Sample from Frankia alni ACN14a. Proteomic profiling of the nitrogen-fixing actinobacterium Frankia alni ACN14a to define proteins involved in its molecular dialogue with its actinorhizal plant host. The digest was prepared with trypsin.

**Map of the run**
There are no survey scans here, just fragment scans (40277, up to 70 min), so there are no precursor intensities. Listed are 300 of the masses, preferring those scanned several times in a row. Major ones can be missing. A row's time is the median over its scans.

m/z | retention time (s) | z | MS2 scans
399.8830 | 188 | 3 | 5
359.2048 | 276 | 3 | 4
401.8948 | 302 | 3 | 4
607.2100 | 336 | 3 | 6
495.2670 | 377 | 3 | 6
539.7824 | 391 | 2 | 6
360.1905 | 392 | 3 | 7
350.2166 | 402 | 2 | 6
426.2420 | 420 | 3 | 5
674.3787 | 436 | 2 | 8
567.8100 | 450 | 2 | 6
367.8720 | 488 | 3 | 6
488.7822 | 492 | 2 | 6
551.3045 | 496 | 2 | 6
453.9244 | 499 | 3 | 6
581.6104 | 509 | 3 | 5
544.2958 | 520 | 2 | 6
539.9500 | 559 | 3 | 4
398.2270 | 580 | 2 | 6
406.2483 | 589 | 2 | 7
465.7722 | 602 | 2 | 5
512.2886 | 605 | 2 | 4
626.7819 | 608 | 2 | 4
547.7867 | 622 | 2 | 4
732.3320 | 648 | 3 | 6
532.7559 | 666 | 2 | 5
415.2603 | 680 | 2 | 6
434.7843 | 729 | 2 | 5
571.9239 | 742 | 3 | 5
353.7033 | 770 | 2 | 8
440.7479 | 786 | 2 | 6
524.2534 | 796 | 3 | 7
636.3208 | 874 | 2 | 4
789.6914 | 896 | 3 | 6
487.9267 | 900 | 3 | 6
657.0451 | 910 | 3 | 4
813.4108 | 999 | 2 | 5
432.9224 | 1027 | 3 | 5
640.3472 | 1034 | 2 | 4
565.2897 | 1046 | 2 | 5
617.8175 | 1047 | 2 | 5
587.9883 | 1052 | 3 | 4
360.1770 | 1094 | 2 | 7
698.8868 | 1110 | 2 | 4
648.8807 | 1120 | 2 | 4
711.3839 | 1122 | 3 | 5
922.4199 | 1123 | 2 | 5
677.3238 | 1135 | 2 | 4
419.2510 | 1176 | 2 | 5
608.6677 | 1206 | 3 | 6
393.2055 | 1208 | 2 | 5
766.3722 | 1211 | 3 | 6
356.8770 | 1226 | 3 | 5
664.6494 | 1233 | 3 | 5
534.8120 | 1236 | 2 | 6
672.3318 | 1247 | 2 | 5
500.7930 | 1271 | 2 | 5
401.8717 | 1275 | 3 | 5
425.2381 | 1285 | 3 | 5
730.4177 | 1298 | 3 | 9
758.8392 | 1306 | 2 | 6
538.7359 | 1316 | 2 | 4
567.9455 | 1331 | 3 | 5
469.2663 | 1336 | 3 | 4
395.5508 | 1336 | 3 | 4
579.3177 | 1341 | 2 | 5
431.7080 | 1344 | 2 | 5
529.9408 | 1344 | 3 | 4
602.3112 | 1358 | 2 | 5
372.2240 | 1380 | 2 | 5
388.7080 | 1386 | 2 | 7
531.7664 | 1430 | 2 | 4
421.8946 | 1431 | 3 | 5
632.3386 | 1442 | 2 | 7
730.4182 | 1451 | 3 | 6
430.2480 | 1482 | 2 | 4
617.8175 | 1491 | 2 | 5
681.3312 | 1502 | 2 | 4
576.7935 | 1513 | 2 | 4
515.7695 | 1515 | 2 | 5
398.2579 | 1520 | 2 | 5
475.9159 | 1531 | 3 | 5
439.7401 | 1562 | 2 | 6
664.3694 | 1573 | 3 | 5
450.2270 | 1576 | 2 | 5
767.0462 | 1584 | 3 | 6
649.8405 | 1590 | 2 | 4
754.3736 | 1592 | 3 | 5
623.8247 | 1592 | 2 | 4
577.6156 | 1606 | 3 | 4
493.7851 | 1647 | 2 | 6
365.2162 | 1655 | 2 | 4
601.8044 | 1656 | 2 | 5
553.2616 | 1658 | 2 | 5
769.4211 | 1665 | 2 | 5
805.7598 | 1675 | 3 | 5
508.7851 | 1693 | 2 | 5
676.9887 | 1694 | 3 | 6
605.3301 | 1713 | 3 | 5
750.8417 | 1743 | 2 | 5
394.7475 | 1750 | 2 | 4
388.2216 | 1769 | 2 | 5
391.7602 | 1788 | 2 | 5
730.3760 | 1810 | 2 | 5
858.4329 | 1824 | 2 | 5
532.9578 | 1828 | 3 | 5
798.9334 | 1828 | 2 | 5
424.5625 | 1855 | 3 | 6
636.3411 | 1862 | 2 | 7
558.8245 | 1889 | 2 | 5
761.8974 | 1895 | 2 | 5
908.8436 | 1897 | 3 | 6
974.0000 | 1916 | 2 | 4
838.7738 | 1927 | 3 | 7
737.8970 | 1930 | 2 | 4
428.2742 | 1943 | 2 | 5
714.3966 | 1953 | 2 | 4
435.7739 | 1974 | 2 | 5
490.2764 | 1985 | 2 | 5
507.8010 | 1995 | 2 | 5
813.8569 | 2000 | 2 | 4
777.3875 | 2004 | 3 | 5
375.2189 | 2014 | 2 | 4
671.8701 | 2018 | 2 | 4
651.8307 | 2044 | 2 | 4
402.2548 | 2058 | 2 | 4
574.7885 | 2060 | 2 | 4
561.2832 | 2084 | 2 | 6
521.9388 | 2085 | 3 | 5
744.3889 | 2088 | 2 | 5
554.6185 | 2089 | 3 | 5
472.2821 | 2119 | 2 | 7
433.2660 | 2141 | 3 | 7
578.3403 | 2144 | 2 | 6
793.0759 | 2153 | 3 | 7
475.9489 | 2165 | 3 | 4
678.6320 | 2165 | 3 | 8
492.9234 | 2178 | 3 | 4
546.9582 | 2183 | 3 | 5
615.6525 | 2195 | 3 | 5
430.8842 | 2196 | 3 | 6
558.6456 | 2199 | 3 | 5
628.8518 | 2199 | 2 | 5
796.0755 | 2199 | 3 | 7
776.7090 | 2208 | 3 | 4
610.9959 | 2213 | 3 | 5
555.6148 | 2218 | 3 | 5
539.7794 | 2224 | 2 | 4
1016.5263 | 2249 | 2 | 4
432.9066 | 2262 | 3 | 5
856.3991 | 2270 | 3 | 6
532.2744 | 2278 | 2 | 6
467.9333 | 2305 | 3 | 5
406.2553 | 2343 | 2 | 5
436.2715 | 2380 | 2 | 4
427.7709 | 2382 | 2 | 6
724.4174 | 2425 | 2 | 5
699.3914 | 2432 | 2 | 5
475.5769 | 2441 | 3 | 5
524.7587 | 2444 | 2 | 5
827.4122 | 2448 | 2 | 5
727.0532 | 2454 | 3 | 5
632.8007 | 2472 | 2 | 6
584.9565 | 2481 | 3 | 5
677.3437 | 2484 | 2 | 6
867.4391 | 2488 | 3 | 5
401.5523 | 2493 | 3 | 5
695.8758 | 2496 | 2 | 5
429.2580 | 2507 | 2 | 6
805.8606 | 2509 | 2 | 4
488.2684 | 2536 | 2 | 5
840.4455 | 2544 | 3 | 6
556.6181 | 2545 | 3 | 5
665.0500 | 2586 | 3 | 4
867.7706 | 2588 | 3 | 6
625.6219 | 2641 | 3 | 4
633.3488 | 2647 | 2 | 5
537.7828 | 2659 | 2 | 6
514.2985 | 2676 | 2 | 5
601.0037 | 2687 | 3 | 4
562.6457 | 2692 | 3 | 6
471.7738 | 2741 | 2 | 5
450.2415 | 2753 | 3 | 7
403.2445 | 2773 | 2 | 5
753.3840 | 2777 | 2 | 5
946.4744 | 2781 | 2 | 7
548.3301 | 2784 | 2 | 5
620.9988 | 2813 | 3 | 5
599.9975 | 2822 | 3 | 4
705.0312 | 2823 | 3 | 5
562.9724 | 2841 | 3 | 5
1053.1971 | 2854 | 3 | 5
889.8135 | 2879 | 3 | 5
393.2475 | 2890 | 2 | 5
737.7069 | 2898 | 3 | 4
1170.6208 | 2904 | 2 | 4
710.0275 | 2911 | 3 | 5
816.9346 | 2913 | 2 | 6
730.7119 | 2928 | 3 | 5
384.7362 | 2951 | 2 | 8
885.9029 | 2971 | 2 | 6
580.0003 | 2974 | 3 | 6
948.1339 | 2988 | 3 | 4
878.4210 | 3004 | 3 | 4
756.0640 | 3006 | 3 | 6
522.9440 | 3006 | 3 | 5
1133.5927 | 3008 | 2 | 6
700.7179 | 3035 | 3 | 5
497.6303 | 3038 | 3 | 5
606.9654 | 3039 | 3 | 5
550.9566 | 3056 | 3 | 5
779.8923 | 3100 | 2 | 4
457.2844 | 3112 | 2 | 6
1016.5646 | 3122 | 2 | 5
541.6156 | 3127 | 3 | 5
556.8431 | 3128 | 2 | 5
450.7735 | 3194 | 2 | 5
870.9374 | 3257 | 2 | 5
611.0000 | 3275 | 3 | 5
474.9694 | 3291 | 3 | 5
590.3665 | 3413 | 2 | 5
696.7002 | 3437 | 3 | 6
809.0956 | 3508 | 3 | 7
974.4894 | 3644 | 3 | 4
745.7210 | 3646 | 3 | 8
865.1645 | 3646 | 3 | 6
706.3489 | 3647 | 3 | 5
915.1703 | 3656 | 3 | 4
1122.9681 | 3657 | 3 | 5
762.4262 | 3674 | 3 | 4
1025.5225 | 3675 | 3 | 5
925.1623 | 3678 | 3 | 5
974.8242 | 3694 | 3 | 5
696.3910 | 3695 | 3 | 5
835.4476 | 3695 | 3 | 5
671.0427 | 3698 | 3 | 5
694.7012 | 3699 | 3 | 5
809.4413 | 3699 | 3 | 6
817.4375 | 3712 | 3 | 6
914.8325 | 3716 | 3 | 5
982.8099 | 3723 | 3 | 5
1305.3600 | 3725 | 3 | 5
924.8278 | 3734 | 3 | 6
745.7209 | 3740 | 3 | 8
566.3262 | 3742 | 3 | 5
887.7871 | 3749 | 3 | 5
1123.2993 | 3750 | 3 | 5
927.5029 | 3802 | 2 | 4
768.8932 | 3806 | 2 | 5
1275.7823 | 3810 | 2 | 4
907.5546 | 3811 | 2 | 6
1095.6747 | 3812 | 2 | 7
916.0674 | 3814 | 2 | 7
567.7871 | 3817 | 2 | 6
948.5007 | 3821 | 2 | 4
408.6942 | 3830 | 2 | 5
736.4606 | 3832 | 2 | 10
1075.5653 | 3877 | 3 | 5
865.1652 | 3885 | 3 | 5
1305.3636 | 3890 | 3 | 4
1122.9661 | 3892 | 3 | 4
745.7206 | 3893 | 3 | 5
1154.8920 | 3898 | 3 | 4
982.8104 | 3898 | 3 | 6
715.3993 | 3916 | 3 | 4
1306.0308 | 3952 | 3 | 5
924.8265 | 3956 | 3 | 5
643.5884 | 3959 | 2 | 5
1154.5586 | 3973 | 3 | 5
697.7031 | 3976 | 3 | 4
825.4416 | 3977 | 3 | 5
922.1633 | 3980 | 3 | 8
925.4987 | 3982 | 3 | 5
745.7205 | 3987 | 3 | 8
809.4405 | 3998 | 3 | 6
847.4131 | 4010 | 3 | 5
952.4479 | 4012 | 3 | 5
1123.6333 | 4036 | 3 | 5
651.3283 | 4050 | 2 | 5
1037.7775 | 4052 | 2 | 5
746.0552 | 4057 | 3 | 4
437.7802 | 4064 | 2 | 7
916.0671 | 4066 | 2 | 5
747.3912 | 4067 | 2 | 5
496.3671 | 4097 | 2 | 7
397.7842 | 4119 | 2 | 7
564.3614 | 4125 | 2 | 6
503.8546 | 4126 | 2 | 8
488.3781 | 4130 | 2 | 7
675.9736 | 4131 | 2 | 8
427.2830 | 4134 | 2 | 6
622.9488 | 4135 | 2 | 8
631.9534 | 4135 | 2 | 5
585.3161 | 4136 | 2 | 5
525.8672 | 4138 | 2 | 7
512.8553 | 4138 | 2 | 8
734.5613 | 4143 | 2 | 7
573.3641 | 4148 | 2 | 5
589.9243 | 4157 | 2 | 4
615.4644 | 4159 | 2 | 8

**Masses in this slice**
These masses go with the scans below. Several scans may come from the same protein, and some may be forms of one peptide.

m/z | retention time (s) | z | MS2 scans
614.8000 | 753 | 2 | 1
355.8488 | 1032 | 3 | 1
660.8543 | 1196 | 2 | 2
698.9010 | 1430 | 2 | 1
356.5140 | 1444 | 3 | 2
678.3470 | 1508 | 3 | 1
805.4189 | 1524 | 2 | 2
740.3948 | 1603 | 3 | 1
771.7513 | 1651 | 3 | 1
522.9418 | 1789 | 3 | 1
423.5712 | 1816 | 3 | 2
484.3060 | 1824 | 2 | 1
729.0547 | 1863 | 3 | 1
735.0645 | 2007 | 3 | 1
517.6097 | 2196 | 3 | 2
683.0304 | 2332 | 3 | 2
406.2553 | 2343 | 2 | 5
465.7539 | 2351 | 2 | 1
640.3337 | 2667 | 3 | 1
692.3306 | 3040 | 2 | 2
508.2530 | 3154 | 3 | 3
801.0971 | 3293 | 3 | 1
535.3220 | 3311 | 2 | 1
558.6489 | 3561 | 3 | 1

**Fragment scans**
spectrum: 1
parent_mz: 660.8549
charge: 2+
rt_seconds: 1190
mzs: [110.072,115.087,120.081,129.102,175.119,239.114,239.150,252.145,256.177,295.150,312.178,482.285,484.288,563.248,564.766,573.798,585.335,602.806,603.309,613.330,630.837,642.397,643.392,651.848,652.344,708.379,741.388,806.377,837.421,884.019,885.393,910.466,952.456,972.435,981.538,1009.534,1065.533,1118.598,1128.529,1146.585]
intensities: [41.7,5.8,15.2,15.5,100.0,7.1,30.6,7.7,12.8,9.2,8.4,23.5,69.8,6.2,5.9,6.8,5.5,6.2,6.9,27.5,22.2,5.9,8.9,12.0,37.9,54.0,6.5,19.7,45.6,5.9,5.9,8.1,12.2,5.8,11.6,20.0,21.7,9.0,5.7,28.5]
Identified fragments: y1 = 175.119; y2 = 312.178; y4 = 482.285; y6 = 708.379; y7 = 837.421; y8 = 952.456; y9 = 1065.533; b2 = 256.177; b4 = 484.288; b5 = 613.330; b8 = 910.466; b9 = 1009.534; b10 = 1146.585; b10++ = 573.798; y2-NH3 = 295.150; y10-NH3++ = 602.806; b2-NH3 = 239.150; a5 = 585.335; a9 = 981.538; a10 = 1118.598; precursor-H2O++ = 651.848; precursor-NH3++ = 652.344; Imm-H = 110.072; y10-NH3++ isotope = 603.309
Peptide candidates: {"VRLDEPEAVHR": "99%"}
Source protein: CHAD domain-containing protein (FRAAL0601, Q0RT28)

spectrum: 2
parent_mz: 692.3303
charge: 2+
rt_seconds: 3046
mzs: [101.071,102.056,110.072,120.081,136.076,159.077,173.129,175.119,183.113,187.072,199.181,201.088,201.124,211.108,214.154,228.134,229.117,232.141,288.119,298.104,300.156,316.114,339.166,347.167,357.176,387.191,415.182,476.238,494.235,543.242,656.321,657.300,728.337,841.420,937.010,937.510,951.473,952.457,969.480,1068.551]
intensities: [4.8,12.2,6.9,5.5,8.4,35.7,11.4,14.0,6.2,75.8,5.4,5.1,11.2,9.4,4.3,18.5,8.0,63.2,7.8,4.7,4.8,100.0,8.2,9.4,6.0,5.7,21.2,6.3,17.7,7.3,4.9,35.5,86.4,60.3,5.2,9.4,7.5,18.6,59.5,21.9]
Identified fragments: y1 = 175.119; y2 = 232.141; y3 = 347.167; y4 = 494.235; y5 = 657.300; y6 = 728.337; y7 = 841.420; y8 = 969.480; y9 = 1068.551; b2 = 187.072; b3 = 316.114; b4 = 415.182; b5 = 543.242; b6 = 656.321; y8-H2O = 951.473; y8-NH3 = 952.457; y8-H2O++ = 476.238; b3-H2O = 298.104; a2 = 159.077; a3 = 288.119; internal AE = 201.088; internal EV-CO = 201.124; internal EV-H2O = 211.108; internal VQ = 228.134; internal EV = 229.117; internal AEV = 300.156; internal EVQ-H2O = 339.166; internal EVQ = 357.176; Imm-Q = 101.071; Imm-E = 102.056; Imm-F = 120.081; Imm-Y = 136.076
Peptide candidates: {"DAEVQIAYFDGR": "99%"}
Source protein: CHAD domain-containing protein (FRAAL0601, Q0RT28)

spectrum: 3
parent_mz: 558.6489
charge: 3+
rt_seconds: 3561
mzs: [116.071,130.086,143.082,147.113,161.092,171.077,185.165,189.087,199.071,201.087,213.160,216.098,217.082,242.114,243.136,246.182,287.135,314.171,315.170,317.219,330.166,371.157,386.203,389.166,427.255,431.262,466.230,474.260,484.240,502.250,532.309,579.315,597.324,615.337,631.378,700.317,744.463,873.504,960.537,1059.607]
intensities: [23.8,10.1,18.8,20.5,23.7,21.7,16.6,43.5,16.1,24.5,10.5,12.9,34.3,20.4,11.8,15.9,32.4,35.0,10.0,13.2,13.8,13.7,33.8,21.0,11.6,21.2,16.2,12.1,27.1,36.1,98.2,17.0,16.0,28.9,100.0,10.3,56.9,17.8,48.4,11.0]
Identified fragments: y1 = 147.113; y2 = 246.182; y3 = 317.219; y4 = 431.262; y5 = 532.309; y6 = 631.378; y7 = 744.463; y8 = 873.504; y9 = 960.537; y10 = 1059.607; b2 = 189.087; b4 = 389.166; b5 = 502.250; b6 = 615.337; y1-NH3 = 130.086; b2-H2O = 171.077; b3-H2O = 242.114; b4-H2O = 371.157; b5-H2O = 484.240; b6-H2O = 597.324; a2 = 161.092; a5 = 474.260; internal LV-CO = 185.165; internal SE-H2O = 199.071; internal AE = 201.087; internal LV = 213.160; internal TN = 216.098; internal SE = 217.082; internal EL = 243.136; internal TNA = 287.135; internal AEL = 314.171; internal SEL = 330.166; internal VTNA = 386.203; internal AELL = 427.255
Peptide candidates: {"STAELLVSELVTNAVK": "99%"}
Source protein: Histidine kinase/HSP90-like ATPase domain-containing protein (FRAAL6416, Q0RBZ1)

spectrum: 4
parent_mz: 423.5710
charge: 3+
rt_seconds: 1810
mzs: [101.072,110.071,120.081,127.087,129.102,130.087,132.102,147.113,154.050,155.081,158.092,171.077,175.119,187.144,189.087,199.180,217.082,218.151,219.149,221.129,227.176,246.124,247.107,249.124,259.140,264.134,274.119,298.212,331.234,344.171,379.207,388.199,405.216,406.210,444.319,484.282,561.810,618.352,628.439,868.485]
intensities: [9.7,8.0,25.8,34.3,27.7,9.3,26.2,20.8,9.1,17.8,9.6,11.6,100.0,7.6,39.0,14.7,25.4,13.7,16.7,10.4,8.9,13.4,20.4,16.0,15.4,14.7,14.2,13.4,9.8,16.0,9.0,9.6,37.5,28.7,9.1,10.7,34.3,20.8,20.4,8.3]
Identified fragments: y1 = 147.113; y7 = 868.485; y8++ = 484.282; b2 = 155.081; y1-H2O = 129.102; y1-NH3 = 130.087; a2 = 127.087; Imm-H = 110.071; Imm-F = 120.081
Peptide candidates: {"GPFVDDHLLKK": "90%"}
Source protein: Small ribosomal subunit protein uS19 (rpsS, Q0RRR7)

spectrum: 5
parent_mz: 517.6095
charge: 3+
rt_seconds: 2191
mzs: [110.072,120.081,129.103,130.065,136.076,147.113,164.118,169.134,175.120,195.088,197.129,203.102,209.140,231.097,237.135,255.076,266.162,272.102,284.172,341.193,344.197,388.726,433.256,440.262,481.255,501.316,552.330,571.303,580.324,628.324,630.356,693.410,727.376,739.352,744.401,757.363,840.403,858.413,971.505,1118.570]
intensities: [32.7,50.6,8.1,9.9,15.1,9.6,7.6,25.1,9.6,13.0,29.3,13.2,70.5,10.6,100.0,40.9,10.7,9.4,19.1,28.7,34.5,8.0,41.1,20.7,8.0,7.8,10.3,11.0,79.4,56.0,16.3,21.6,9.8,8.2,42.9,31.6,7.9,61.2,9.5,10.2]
Identified fragments: y1 = 147.113; y2 = 284.172; y3 = 341.193; y4 = 440.262; y5 = 571.303; y6 = 628.324; y7 = 757.363; y8 = 858.413; y9 = 971.505; y10 = 1118.570; b2 = 237.135; b4 = 433.256; b5 = 580.324; b6 = 693.410; y1-H2O = 129.103; y2-H2O = 266.162; y7-H2O = 739.352; y8-H2O = 840.403; b7-H2O++ = 388.726; a2 = 209.140; a5 = 552.330; internal VP-CO = 169.134; internal GH = 195.088; internal VP = 197.129; internal TE-CO = 203.102; internal TE = 231.097; internal PVF = 344.197; Imm-H = 110.072; Imm-F = 120.081
Peptide candidates: {"HVPVFITEGMVGHK": "99%"}
Source protein: Small ribosomal subunit protein uS19 (rpsS, Q0RRR7)

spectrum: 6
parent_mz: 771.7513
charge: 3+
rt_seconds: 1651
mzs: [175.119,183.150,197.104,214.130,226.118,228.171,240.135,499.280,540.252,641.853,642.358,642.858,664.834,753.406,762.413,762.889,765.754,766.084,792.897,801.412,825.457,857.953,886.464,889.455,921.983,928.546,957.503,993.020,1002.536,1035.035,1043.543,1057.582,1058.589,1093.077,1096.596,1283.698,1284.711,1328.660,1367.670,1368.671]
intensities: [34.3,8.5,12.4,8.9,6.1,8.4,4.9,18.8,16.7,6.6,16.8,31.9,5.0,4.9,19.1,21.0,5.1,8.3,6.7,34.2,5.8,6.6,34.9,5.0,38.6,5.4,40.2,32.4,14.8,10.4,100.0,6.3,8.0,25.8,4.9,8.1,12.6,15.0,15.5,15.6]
Identified fragments: y1 = 175.119; y7 = 825.457; y9 = 1096.596; y14++ = 801.412; y15++ = 857.953; y16++ = 886.464; y17++ = 921.983; y18++ = 957.503; y19++ = 993.020; y20++ = 1043.543; y21++ = 1093.077; b2 = 228.171; y14-NH3++ = 792.897; y20-NH3++ = 1035.035; precursor-H2O+++ = 765.754; precursor-NH3+++ = 766.084
Peptide candidates: {"KVTAAAGLPVGHDRDELLHSAR": "99%"}
Source protein: CHAD domain-containing protein (FRAAL0601, Q0RT28)

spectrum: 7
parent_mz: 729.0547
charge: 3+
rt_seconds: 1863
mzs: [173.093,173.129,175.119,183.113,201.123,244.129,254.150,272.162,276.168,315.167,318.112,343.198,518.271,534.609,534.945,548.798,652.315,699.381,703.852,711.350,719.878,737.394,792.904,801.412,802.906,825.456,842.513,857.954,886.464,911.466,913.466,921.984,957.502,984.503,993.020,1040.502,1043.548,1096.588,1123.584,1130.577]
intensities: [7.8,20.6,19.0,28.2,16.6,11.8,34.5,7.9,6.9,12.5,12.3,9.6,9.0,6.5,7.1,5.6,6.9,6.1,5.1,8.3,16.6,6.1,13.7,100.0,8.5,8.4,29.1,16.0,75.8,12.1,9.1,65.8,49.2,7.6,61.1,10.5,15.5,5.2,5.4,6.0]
Relative to scan 6, the neutral mass is about 128.09 Da lighter. Shared peaks include scan 6's y9, y14++, y15++, y16++, y17++, y18++, y19++ and y20++.
Identified fragments: y1 = 175.119; y7 = 825.456; y9 = 1096.588; y9++ = 548.798; y14++ = 801.412; y15++ = 857.954; y16++ = 886.464; y17++ = 921.984; y18++ = 957.502; y19++ = 993.020; y20++ = 1043.548; b2 = 201.123; b3 = 272.162; b4 = 343.198; y17-NH3++ = 913.466; y19-NH3++ = 984.503; b2-H2O = 183.113; b3-H2O = 254.150; b16-H2O++ = 792.904; a2 = 173.129; internal TA = 173.093; internal TAA = 244.129; internal TAAA = 315.167
Peptide candidates: {"VTAAAGLPVGHDRDELLHSAR": "99%"}
Source protein: CHAD domain-containing protein (FRAAL0601, Q0RT28)

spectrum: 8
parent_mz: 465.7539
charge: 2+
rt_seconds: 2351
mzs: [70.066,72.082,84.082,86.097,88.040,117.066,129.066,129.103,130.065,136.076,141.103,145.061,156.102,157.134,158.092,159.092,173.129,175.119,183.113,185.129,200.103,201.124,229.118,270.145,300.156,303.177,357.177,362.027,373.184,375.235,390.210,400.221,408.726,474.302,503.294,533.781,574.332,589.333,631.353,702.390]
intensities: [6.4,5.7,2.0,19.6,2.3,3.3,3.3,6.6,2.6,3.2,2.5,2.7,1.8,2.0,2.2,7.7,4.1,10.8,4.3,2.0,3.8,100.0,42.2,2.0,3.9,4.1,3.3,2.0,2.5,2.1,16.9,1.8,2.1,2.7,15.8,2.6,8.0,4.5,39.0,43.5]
Identified fragments: y1 = 175.119; y3 = 303.177; y4 = 390.210; y5 = 503.294; y6 = 574.332; y7 = 631.353; y8 = 702.390; b2 = 229.118; b3 = 300.156; b4 = 357.177; y1-NH3 = 158.092; y4-NH3 = 373.184; a1 = 88.040; a2 = 201.124; internal SG-CO = 117.066; internal AG = 129.066; internal SG = 145.061; internal LA-CO = 157.134; internal LA = 185.129; internal AGA = 200.103; Imm-L/I = 86.097
Peptide candidates: {"DLAGALSGAR": "99%"}
Source protein: CHAD domain-containing protein (FRAAL0601, Q0RT28)

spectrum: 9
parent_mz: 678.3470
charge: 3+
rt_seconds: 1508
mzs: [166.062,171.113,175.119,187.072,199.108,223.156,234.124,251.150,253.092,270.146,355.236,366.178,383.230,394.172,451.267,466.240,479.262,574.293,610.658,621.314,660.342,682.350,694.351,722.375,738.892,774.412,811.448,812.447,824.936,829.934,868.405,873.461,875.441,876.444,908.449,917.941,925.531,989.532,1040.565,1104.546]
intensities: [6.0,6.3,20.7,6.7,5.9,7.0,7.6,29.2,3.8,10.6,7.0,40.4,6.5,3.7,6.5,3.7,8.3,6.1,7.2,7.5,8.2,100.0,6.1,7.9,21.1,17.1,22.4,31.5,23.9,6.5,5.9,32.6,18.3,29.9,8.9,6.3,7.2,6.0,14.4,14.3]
Identified fragments: y1 = 175.119; y13++ = 682.350; y14++ = 738.892; y15++ = 774.412; y16++ = 824.936; y17++ = 873.461; b2 = 187.072; y11-H2O++ = 574.293; internal PTA = 270.146; internal PTAI = 383.230
Peptide candidates: {"ADTPTAIPTTSTASATSQRR": "90%"}
Source protein: Histidine kinase/HSP90-like ATPase domain-containing protein (FRAAL6416, Q0RBZ1)

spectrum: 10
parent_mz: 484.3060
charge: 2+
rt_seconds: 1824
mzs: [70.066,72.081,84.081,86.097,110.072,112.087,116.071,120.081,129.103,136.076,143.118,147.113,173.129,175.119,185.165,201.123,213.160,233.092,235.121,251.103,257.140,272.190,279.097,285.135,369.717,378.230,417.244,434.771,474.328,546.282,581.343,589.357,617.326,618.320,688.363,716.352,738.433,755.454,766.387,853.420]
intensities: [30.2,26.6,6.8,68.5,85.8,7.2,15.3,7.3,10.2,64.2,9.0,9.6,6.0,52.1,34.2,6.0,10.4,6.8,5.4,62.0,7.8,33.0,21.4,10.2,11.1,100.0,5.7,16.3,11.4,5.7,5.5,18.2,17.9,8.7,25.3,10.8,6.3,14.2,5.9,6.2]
Identified fragments: y1 = 175.119; y4++ = 272.190; y6 = 755.454; y6++ = 378.230; y7++ = 434.771; b2 = 213.160; y6-NH3 = 738.433; y6-NH3++ = 369.717; a2 = 185.165; internal PDLVR = 581.343; Imm-P = 70.066; Imm-V = 72.081; Imm-L/I = 86.097; Imm-R-NH3 = 112.087
Peptide candidates: {"VLPDLVRR": "90%"}
Source protein: CHAD domain-containing protein (FRAAL0601, Q0RT28)

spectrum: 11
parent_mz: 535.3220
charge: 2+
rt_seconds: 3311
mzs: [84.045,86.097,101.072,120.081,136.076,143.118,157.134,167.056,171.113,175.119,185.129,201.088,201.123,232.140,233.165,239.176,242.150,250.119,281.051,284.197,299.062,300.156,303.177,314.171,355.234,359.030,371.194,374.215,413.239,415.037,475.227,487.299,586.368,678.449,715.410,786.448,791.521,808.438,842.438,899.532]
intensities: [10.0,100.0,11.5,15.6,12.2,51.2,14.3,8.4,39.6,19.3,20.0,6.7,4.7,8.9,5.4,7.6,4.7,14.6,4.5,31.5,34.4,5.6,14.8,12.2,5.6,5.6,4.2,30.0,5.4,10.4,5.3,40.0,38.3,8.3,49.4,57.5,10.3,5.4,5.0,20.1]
Identified fragments: y1 = 175.119; y2 = 232.140; y3 = 303.177; y4 = 374.215; y5 = 487.299; y6 = 586.368; y7 = 715.410; y8 = 786.448; y9 = 899.532; b2 = 171.113; b3 = 284.197; b4 = 355.234; a2 = 143.118; internal LA-CO = 157.134; internal LA = 185.129; internal AE = 201.088; internal AEV = 300.156; internal LAE = 314.171; internal LAEV = 413.239; Imm-E-H2O = 84.045; Imm-L/I = 86.097
Peptide candidates: {"GILAEVLAAGR": "99%"}
Source protein: TetR family transcriptional regulatory protein (FRAAL3563, Q0RJV4)

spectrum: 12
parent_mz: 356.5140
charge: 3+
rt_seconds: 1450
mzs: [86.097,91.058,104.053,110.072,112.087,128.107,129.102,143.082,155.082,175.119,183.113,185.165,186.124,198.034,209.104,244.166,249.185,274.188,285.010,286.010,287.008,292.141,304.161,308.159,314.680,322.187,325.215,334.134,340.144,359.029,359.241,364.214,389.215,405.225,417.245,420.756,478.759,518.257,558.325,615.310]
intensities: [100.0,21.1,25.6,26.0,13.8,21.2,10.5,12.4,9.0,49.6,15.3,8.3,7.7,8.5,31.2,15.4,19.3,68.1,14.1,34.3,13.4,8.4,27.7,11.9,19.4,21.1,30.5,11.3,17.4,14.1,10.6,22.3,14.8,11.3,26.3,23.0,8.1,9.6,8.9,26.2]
Identified fragments: y1 = 175.119; y2 = 274.188; y3 = 389.215; y4 = 518.257; y5 = 615.310; y5++ = 308.159; b3 = 340.144; internal AH = 209.104; internal AHL = 322.187; Imm-L/I = 86.097; Imm-M = 104.053; Imm-H = 110.072; Imm-R-NH3 = 112.087
Peptide candidates: {"MAHLPEDVR": "99%"}
Source protein: Histidine kinase/HSP90-like ATPase domain-containing protein (FRAAL6416, Q0RBZ1)

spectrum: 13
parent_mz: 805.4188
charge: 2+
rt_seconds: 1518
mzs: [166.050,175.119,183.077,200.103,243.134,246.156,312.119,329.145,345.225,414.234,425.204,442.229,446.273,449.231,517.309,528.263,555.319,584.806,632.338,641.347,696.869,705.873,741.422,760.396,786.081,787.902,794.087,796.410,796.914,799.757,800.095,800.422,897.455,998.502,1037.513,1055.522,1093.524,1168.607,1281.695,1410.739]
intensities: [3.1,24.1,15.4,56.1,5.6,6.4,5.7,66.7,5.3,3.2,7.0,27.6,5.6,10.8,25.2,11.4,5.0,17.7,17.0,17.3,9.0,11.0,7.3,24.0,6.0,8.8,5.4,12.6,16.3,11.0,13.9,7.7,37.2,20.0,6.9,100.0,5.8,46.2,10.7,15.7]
Identified fragments: y1 = 175.119; y2 = 246.156; y3 = 345.225; y4 = 446.273; y5 = 517.309; y6 = 632.338; y7 = 760.396; y8 = 897.455; y8++ = 449.231; y9 = 998.502; y10 = 1055.522; y10++ = 528.263; y11 = 1168.607; y11++ = 584.806; y12 = 1281.695; y12++ = 641.347; y13 = 1410.739; y13++ = 705.873; b2 = 200.103; b3 = 329.145; b4 = 442.229; b5 = 555.319; b10 = 1093.524; y10-H2O = 1037.513; y13-H2O++ = 696.869; b2-NH3 = 183.077; b3-NH3 = 312.119; b4-NH3 = 425.204; a4 = 414.234; precursor-H2O++ = 796.410; internal EL = 243.134; precursor-H2O++ isotope = 796.914
Peptide candidates: {"AQELLGTHQDATVAR": "99%"}
Source protein: CHAD domain-containing protein (FRAAL0601, Q0RT28)

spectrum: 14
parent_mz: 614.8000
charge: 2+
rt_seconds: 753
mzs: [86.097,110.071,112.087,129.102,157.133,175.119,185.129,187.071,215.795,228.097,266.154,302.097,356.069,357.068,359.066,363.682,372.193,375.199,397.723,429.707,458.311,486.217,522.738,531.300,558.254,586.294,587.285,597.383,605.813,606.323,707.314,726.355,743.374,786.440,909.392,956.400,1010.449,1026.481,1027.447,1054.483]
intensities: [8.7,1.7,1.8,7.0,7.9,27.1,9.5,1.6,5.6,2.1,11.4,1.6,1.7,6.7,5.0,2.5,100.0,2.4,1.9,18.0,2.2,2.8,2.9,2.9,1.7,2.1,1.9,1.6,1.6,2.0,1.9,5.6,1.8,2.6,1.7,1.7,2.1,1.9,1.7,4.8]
Identified fragments: y1 = 175.119; y3 = 375.199; y4 = 531.300; y6 = 743.374; y6++ = 372.193; y7++ = 429.707; y9++ = 522.738; y10++ = 558.254; b2 = 185.129; b5 = 486.217; b10 = 1054.483; y6-NH3 = 726.355; y6-NH3++ = 363.682; y8-NH3 = 956.400; y9-NH3 = 1027.447; a2 = 157.133; a10 = 1026.481; internal AD = 187.071; internal ADD = 302.097; Imm-L/I = 86.097; Imm-R-NH3 = 112.087
Peptide candidates: {"LAADDPDRAER": "99%"}
Source protein: TetR family transcriptional regulatory protein (FRAAL3563, Q0RJV4)

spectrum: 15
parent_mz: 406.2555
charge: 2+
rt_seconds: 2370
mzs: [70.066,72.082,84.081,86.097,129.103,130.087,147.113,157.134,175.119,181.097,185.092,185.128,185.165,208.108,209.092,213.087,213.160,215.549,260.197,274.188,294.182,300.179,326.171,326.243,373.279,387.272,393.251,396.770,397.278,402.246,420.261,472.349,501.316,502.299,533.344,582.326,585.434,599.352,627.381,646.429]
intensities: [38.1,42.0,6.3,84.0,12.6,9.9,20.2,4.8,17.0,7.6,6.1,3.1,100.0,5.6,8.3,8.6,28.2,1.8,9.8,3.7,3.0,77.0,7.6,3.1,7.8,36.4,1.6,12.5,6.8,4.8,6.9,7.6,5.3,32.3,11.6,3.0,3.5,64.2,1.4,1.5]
Compared with scan 10, this peptide measures about 156.10 Da lighter. Recurring here: that scan's b2 and y1. Shifted by that mass, divided by the ion's charge: that scan's y6 to 599.352 (y5 here), y6++ to 300.179 (y5++ here).
Identified fragments: y1 = 175.119; y2 = 274.188; y3 = 387.272; y4 = 502.299; y5 = 599.352; y5++ = 300.179; b2 = 213.160; y5-NH3 = 582.326; a2 = 185.165; internal PD-CO = 185.092; internal PD = 213.087; internal LPD = 326.171; Imm-P = 70.066; Imm-V = 72.082; Imm-L/I = 86.097
Peptide candidates: {"VLPDLVR": "65%", "VIPDLVR": "35%"}
Source protein: CHAD domain-containing protein (FRAAL0601, Q0RT28)

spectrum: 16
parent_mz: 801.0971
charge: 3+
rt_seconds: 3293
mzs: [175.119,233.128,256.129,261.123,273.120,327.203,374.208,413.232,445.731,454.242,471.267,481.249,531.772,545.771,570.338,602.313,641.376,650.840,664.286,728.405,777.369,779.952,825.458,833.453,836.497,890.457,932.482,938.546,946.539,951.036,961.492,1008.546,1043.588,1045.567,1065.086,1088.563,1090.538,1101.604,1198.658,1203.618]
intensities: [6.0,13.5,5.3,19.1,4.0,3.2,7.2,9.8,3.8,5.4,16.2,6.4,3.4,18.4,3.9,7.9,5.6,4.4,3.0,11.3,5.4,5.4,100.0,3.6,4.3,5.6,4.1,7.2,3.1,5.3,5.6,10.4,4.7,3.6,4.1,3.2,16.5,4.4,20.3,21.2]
Identified fragments: y1 = 175.119; y4 = 471.267; y5 = 570.338; y6 = 641.376; y7 = 728.405; y8 = 825.458; y8++ = 413.232; y9 = 938.546; y10 = 1101.604; y11 = 1198.658; b6 = 664.286; b7 = 777.369; b8 = 890.457; b8++ = 445.731; b9 = 961.492; b9++ = 481.249; b10 = 1090.538; b10++ = 545.771; b11 = 1203.618; b11++ = 602.313; b12++ = 650.840; y4-NH3 = 454.242; internal PY-CO = 233.128; internal PSA = 256.129; internal PY = 261.123; internal LPY = 374.208
Peptide candidates: {"C[+57.0215]PPATHILAELPYLPSAVPQAR": "99%"}
Source protein: Histidine kinase/HSP90-like ATPase domain-containing protein (FRAAL6416, Q0RBZ1)

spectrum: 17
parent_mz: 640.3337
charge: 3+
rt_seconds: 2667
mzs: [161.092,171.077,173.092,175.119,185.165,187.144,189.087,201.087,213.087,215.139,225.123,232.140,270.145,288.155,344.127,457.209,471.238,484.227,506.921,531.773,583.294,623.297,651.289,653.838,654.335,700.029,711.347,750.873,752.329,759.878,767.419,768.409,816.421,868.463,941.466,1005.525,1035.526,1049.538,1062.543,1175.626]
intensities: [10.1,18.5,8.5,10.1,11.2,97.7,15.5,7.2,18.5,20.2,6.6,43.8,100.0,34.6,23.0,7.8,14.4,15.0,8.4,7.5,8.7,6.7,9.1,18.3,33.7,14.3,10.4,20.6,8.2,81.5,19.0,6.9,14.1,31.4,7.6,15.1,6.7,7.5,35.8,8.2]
Identified fragments: y1 = 175.119; y2 = 232.140; y4 = 484.227; y5 = 583.294; y6 = 654.335; y7 = 767.419; y8 = 868.463; y9 = 1005.525; y10 = 1062.543; y10++ = 531.773; y11 = 1175.626; y12++ = 653.838; y13++ = 711.347; y14++ = 759.878; y15++ = 816.421; b2 = 189.087; b3 = 288.155; y14-H2O++ = 750.873; b2-H2O = 171.077; b3-H2O = 270.145; a2 = 161.092; internal TI-CO = 187.144; internal PD = 213.087; internal TI = 215.139; internal PDM = 344.127; internal IPDM = 457.209; internal PDMLGH = 651.289
Peptide candidates: {"STVIPDMLGHTIAVHDGR": "99%"}
Source protein: Small ribosomal subunit protein uS19 (rpsS, Q0RRR7)

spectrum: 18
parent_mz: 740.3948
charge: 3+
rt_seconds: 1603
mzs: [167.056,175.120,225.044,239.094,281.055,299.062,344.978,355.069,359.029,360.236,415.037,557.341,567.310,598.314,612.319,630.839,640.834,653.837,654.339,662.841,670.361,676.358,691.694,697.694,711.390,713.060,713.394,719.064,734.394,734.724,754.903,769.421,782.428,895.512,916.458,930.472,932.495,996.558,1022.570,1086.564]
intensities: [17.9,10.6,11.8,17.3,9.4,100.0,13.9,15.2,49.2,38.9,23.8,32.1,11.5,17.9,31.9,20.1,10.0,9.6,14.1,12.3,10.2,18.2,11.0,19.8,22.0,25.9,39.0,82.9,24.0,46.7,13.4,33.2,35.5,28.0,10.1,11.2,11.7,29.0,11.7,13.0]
Identified fragments: y3 = 360.236; y5 = 612.319; y6 = 711.390; y7 = 782.428; y8 = 895.512; y9 = 996.558; y10++ = 567.310; b5 = 557.341; b7 = 769.421; b8 = 916.458; b10 = 1086.564; b12++ = 662.841; b14++ = 754.903; b17++ = 930.472; b10-CH4SO = 1022.570; b12-H2O++ = 653.837; precursor-CH4SO+++ = 719.064; precursor-H2O+++ = 734.394; precursor-NH3+++ = 734.724; b12-H2O++ isotope = 654.339
Peptide candidates: {"RSTVIPDM[+15.9949]LGHTIAVHDGRK": "99%"}
Source protein: Small ribosomal subunit protein uS19 (rpsS, Q0RRR7)

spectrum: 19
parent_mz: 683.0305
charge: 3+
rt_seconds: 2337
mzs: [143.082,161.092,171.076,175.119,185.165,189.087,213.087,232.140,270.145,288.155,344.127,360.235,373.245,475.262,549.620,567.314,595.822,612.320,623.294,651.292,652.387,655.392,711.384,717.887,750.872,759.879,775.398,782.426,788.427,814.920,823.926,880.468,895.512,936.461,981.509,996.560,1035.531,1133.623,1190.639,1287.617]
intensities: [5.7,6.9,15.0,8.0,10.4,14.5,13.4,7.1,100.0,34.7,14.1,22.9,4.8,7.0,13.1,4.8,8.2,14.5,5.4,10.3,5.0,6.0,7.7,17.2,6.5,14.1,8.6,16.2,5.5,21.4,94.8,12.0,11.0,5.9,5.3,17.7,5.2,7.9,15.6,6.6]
Against scan 17, this peptide measures about 128.09 Da heavier. The peaks in common include scan 17's b2 and b3. Shifted by that mass: scan 17's y2 to 360.235 (y3 here), y4 to 612.320 (y5 here), y5 to 711.384 (y6 here), y6 to 782.426 (y7 here), y7 to 895.512 (y8 here).
Identified fragments: y3 = 360.235; y4 = 475.262; y5 = 612.320; y6 = 711.384; y7 = 782.426; y8 = 895.512; y9 = 996.560; y10 = 1133.623; y10++ = 567.314; y11 = 1190.639; y11++ = 595.822; y13++ = 717.887; y14++ = 775.398; y15++ = 823.926; y16++ = 880.468; b2 = 189.087; b3 = 288.155; y15-H2O++ = 814.920; b2-H2O = 171.076; b3-H2O = 270.145; a2 = 161.092; internal PD = 213.087; internal PDM = 344.127; internal PDMLGH = 651.292
Peptide candidates: {"STVIPDMLGHTIAVHDGRK": "99%"}
Source protein: Small ribosomal subunit protein uS19 (rpsS, Q0RRR7)

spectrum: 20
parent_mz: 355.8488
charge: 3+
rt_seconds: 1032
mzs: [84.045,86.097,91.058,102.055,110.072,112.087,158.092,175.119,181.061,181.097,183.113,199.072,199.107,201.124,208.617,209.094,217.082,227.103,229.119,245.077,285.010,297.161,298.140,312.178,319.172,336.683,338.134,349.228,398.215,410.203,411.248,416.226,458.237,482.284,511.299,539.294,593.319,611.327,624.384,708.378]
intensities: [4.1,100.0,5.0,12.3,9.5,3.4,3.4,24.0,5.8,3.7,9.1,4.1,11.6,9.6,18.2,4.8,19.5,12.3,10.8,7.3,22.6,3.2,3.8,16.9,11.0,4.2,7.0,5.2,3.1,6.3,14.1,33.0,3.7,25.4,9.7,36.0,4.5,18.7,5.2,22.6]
Compared with scan 1, this peptide measures about 255.17 Da lighter. The peaks in common include scan 1's y1, y2, y4 and y6. Shifted by that mass: scan 1's b4 to 229.119 (b2 here).
Identified fragments: y1 = 175.119; y2 = 312.178; y3 = 411.248; y4 = 482.284; y5 = 611.327; y6 = 708.378; b2 = 229.119; y1-NH3 = 158.092; y5-H2O = 593.319; y5-H2O++ = 297.161; a2 = 201.124; internal EP-CO = 199.107; internal EP-H2O = 209.094; internal DE-CO = 217.082; internal EP = 227.103; internal DE = 245.077; internal PEA = 298.140; Imm-E-H2O = 84.045; Imm-L/I = 86.097; Imm-E = 102.055; Imm-H = 110.072; Imm-R-NH3 = 112.087
Peptide candidates: {"LDEPEAVHR": "99%"}
Source protein: CHAD domain-containing protein (FRAAL0601, Q0RT28)

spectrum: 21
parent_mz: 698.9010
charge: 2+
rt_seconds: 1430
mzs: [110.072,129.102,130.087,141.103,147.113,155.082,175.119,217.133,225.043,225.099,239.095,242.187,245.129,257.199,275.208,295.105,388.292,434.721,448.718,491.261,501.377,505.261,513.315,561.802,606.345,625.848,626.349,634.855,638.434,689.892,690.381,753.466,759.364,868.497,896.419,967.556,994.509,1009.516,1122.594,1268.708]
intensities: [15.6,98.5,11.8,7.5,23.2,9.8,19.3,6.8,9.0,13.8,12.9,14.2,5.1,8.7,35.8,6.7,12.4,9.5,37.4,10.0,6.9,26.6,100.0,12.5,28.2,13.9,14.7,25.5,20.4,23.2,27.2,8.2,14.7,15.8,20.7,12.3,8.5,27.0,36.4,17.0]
Identified fragments: y1 = 147.113; y2 = 275.208; y3 = 388.292; y4 = 501.377; y5 = 638.434; y6 = 753.466; y7 = 868.497; y8 = 967.556; y10++ = 606.345; y11 = 1268.708; y11++ = 634.855; b7 = 759.364; b8 = 896.419; b8++ = 448.718; b9 = 1009.516; b9++ = 505.261; b10 = 1122.594; b10++ = 561.802; b11++ = 625.848; y1-H2O = 129.102; y1-NH3 = 130.087; y2-H2O = 257.199; y11-NH3++ = 626.349; precursor-H2O++ = 689.892; precursor-NH3++ = 690.381; internal GP = 155.082; internal PF-CO = 217.133; internal LK = 242.187; internal PF = 245.129; Imm-H = 110.072
Peptide candidates: {"KGPFVDDHLLKK": "99%"}
Source protein: Small ribosomal subunit protein uS19 (rpsS, Q0RRR7)

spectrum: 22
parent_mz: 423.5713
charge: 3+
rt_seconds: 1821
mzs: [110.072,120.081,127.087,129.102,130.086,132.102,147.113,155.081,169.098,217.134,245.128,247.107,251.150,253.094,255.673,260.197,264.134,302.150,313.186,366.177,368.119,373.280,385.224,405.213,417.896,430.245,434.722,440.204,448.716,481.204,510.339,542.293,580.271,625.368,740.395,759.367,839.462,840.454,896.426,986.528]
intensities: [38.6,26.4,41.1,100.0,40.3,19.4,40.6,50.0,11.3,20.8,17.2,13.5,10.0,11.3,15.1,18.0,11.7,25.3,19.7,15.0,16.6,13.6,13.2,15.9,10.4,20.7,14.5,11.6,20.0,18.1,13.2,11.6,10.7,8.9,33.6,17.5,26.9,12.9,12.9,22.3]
Compared with scan 21, this peptide measures about 128.10 Da lighter. Shared peaks include scan 21's b7, b8, b8++ and y1. Moved by the same mass: scan 21's y3 to 260.197 (y2 here), y4 to 373.280 (y3 here), y5 to 510.339 (y4 here), y6 to 625.368 (y5 here), y7 to 740.395 (y6 here).
Identified fragments: y1 = 147.113; y2 = 260.197; y3 = 373.280; y4 = 510.339; y4++ = 255.673; y5 = 625.368; y5++ = 313.186; y6 = 740.395; y7 = 839.462; y8 = 986.528; y9++ = 542.293; b4 = 430.245; b7 = 759.367; b8 = 896.426; b8++ = 448.716; y1-H2O = 129.102; y1-NH3 = 130.086; b2-NH3 = 169.098; b8-NH3++ = 440.204; precursor-NH3+++ = 417.896; internal GP-CO = 127.087; internal GP = 155.081; internal PF-CO = 217.134; internal PF = 245.128; internal HL = 251.150; internal DH = 253.094; internal GPF = 302.150; internal DHL = 366.177; internal DDH = 368.119; internal DDHL = 481.204; Imm-H = 110.072; Imm-F = 120.081
Peptide candidates: {"KGPFVDDHLLK": "99%"}
Source protein: Small ribosomal subunit protein uS19 (rpsS, Q0RRR7)

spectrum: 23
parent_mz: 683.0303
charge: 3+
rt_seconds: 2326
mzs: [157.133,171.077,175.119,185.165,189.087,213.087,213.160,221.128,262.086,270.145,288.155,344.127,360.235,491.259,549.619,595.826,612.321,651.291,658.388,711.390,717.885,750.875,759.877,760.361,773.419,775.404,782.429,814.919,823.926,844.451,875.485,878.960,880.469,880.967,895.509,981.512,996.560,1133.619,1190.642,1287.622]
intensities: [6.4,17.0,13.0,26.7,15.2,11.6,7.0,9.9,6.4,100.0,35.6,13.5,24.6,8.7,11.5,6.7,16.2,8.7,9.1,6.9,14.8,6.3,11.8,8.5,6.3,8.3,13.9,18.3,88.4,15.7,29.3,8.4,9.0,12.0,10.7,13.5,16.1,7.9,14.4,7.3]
Same precursor as scan 19 and at about the same time. The peaks in common include that scan's y9, y10, y11, y11++, y13++, y14++, y15++ and y16++.
Identified fragments: y3 = 360.235; y5 = 612.321; y6 = 711.390; y7 = 782.429; y8 = 895.509; y9 = 996.560; y10 = 1133.619; y11 = 1190.642; y11++ = 595.826; y13++ = 717.885; y14++ = 775.404; y15++ = 823.926; y16++ = 880.469; b2 = 189.087; b3 = 288.155; y15-H2O++ = 814.919; b2-H2O = 171.077; b3-H2O = 270.145; internal VI-CO = 185.165; internal PD = 213.087; internal VI = 213.160; internal PDM = 344.127; internal PDMLGH = 651.291; y16++ isotope = 880.967
Peptide candidates: {"STVIPDMLGHTIAVHDGRK": "99%"}
Source protein: Small ribosomal subunit protein uS19 (rpsS, Q0RRR7)

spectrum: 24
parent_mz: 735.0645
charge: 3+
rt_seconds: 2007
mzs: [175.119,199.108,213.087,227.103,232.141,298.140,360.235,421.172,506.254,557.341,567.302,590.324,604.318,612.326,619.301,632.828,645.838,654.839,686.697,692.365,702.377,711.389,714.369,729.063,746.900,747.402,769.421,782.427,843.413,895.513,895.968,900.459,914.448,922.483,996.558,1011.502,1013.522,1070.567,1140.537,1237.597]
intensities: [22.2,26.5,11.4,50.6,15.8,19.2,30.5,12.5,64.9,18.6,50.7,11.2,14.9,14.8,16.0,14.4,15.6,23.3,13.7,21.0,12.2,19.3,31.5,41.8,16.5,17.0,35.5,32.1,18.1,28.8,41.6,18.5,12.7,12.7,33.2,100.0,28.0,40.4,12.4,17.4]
Against scan 18, the neutral mass is about 15.99 Da lighter. Recurring here: that scan's b5, b7, y3, y5, y6, y7, y8 and y9. Moved by the same mass, divided by the ion's charge: that scan's b8 to 900.459, b10 to 1070.567, b12++ to 654.839, b14++ to 746.900, b17++ to 922.483.
Identified fragments: y3 = 360.235; y5 = 612.326; y6 = 711.389; y7 = 782.427; y8 = 895.513; y9 = 996.558; b5 = 557.341; b7 = 769.421; b8 = 900.459; b10 = 1070.567; b11++ = 604.318; b12++ = 654.839; b14++ = 746.900; b17++ = 922.483; b12-H2O++ = 645.838; b13-H2O++ = 702.377; precursor-H2O+++ = 729.063; internal PD = 213.087; b14++ isotope = 747.402
Peptide candidates: {"RSTVIPDMLGHTIAVHDGRK": "99%"}
Source protein: Small ribosomal subunit protein uS19 (rpsS, Q0RRR7)

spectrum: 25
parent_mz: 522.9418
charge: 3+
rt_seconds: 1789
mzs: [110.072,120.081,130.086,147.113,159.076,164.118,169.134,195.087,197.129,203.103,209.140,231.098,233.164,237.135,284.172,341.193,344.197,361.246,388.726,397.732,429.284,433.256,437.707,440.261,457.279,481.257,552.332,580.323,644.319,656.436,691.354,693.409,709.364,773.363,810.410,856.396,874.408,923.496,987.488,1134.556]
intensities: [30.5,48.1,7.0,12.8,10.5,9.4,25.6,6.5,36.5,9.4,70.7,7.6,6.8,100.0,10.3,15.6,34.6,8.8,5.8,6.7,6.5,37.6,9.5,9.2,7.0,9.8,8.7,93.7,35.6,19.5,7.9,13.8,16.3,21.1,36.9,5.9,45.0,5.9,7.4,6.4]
Against scan 5, this peptide measures about 16.00 Da heavier. Recurring here: that scan's b2, b4, b5, b6, y1, y2, y3 and y4. Moved by the same mass: scan 5's y6 to 644.319, y7 to 773.363, y8 to 874.408, y9 to 987.488, y10 to 1134.556.
Identified fragments: y1 = 147.113; y2 = 284.172; y3 = 341.193; y4 = 440.261; y6 = 644.319; y7 = 773.363; y8 = 874.408; y8++ = 437.707; y9 = 987.488; y10 = 1134.556; b2 = 237.135; b4 = 433.256; b5 = 580.323; b6 = 693.409; b7++ = 397.732; b8 = 923.496; y1-NH3 = 130.086; y7-CH4SO = 709.364; y8-CH4SO = 810.410; y8-H2O = 856.396; b7-H2O++ = 388.726; a2 = 209.140; a5 = 552.332; internal VP-CO = 169.134; internal GH = 195.087; internal VP = 197.129; internal TE-CO = 203.103; internal TE = 231.098; internal PVF = 344.197; internal PVFI = 457.279; Imm-H = 110.072; Imm-F = 120.081
Peptide candidates: {"HVPVFITEGM[+15.9949]VGHK": "99%"}
Source protein: Small ribosomal subunit protein uS19 (rpsS, Q0RRR7)

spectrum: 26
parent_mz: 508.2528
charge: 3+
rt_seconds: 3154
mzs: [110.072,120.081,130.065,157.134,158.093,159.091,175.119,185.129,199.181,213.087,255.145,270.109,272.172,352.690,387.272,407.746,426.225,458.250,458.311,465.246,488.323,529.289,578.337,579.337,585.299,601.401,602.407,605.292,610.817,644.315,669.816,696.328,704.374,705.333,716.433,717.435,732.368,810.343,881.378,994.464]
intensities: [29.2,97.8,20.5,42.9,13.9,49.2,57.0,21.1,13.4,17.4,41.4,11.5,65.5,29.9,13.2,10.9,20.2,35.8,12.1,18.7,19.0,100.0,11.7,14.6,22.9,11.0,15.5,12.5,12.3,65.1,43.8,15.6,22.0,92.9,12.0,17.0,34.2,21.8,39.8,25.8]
Identified fragments: y1 = 175.119; y2 = 272.172; y3 = 458.250; y4 = 529.289; y5 = 644.315; y9++ = 605.292; y10++ = 669.816; y11++ = 705.333; b2 = 185.129; b5 = 585.299; b6 = 732.368; b8 = 994.464; y1-NH3 = 158.093; y2-NH3 = 255.145; y11-H2O++ = 696.328; a2 = 157.134; a6 = 704.374; Imm-F = 120.081; Imm-W = 159.091
Peptide candidates: {"LAERDFFDAWPR": "99%"}
Source protein: CHAD domain-containing protein (FRAAL0601, Q0RT28)
Probable second peptide in the scan: HLDVLAGPDLTVLR [z=3] - y3 = 387.272; b4 = 465.246; y4 = 488.323; y5 = 601.401; y6 = 716.433

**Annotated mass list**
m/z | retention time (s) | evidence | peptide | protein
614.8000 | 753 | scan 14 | LAADDPDRAER | TetR family transcriptional regulatory protein (Q0RJV4)
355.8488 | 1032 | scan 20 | LDEPEAVHR | CHAD domain-containing protein (Q0RT28)
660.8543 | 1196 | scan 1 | VRLDEPEAVHR | CHAD domain-containing protein (Q0RT28)
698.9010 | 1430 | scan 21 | KGPFVDDHLLKK | rpsS
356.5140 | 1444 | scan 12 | MAHLPEDVR | Histidine kinase/HSP90-like ATPase domain-containing protein (Q0RBZ1)
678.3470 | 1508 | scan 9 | ADTPTAIPTTSTASATSQRR | Histidine kinase/HSP90-like ATPase domain-containing protein (Q0RBZ1)
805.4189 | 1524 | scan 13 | AQELLGTHQDATVAR | CHAD domain-containing protein (Q0RT28)
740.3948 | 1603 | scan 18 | RSTVIPDM[+15.9949]LGHTIAVHDGRK | rpsS
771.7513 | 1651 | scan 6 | KVTAAAGLPVGHDRDELLHSAR | CHAD domain-containing protein (Q0RT28)
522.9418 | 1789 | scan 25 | HVPVFITEGM[+15.9949]VGHK | rpsS
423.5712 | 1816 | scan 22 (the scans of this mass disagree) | KGPFVDDHLLK | rpsS
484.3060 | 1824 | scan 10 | VLPDLVRR | CHAD domain-containing protein (Q0RT28)
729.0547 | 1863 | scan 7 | VTAAAGLPVGHDRDELLHSAR | CHAD domain-containing protein (Q0RT28)
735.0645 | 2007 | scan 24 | RSTVIPDMLGHTIAVHDGRK | rpsS
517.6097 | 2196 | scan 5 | HVPVFITEGMVGHK | rpsS
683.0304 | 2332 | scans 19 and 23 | STVIPDMLGHTIAVHDGRK | rpsS
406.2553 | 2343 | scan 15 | VLPDLVR (I or L uncertain) | CHAD domain-containing protein (Q0RT28)
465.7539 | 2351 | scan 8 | DLAGALSGAR | CHAD domain-containing protein (Q0RT28)
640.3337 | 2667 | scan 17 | STVIPDMLGHTIAVHDGR | rpsS
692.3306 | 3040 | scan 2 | DAEVQIAYFDGR | CHAD domain-containing protein (Q0RT28)
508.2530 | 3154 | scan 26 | LAERDFFDAWPR | CHAD domain-containing protein (Q0RT28)
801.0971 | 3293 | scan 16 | C[+57.0215]PPATHILAELPYLPSAVPQAR | Histidine kinase/HSP90-like ATPase domain-containing protein (Q0RBZ1)
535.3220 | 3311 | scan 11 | GILAEVLAAGR | TetR family transcriptional regulatory protein (Q0RJV4)
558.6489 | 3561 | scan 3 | STAELLVSELVTNAVK | Histidine kinase/HSP90-like ATPase domain-containing protein (Q0RBZ1)

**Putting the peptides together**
- Scans 1, 2, 6, 7, 8, 10, 13, 15, 20 and 26: 10 peptides of CHAD domain-containing protein (FRAAL0601, Q0RT28). These scans cover residues 254-264, 297-318, 385-392, 400-421, 452-466 and 500-511 of its 522 residues.
- Scans 3, 9, 12 and 16: 4 peptides of Histidine kinase/HSP90-like ATPase domain-containing protein (FRAAL6416, Q0RBZ1). These scans cover residues 18-39, 48-72 and 238-257 of its 291 residues.
- Scans 4, 5, 17, 18, 19, 21, 22, 23, 24 and 25: 7 peptides of Small ribosomal subunit protein uS19 (rpsS, Q0RRR7). These scans cover residues 7-18 and 37-70 of its 93 residues.
- Scans 11 and 14: 2 peptides of TetR family transcriptional regulatory protein (FRAAL3563, Q0RJV4). These scans cover residues 4-14 and 138-148 of its 211 residues.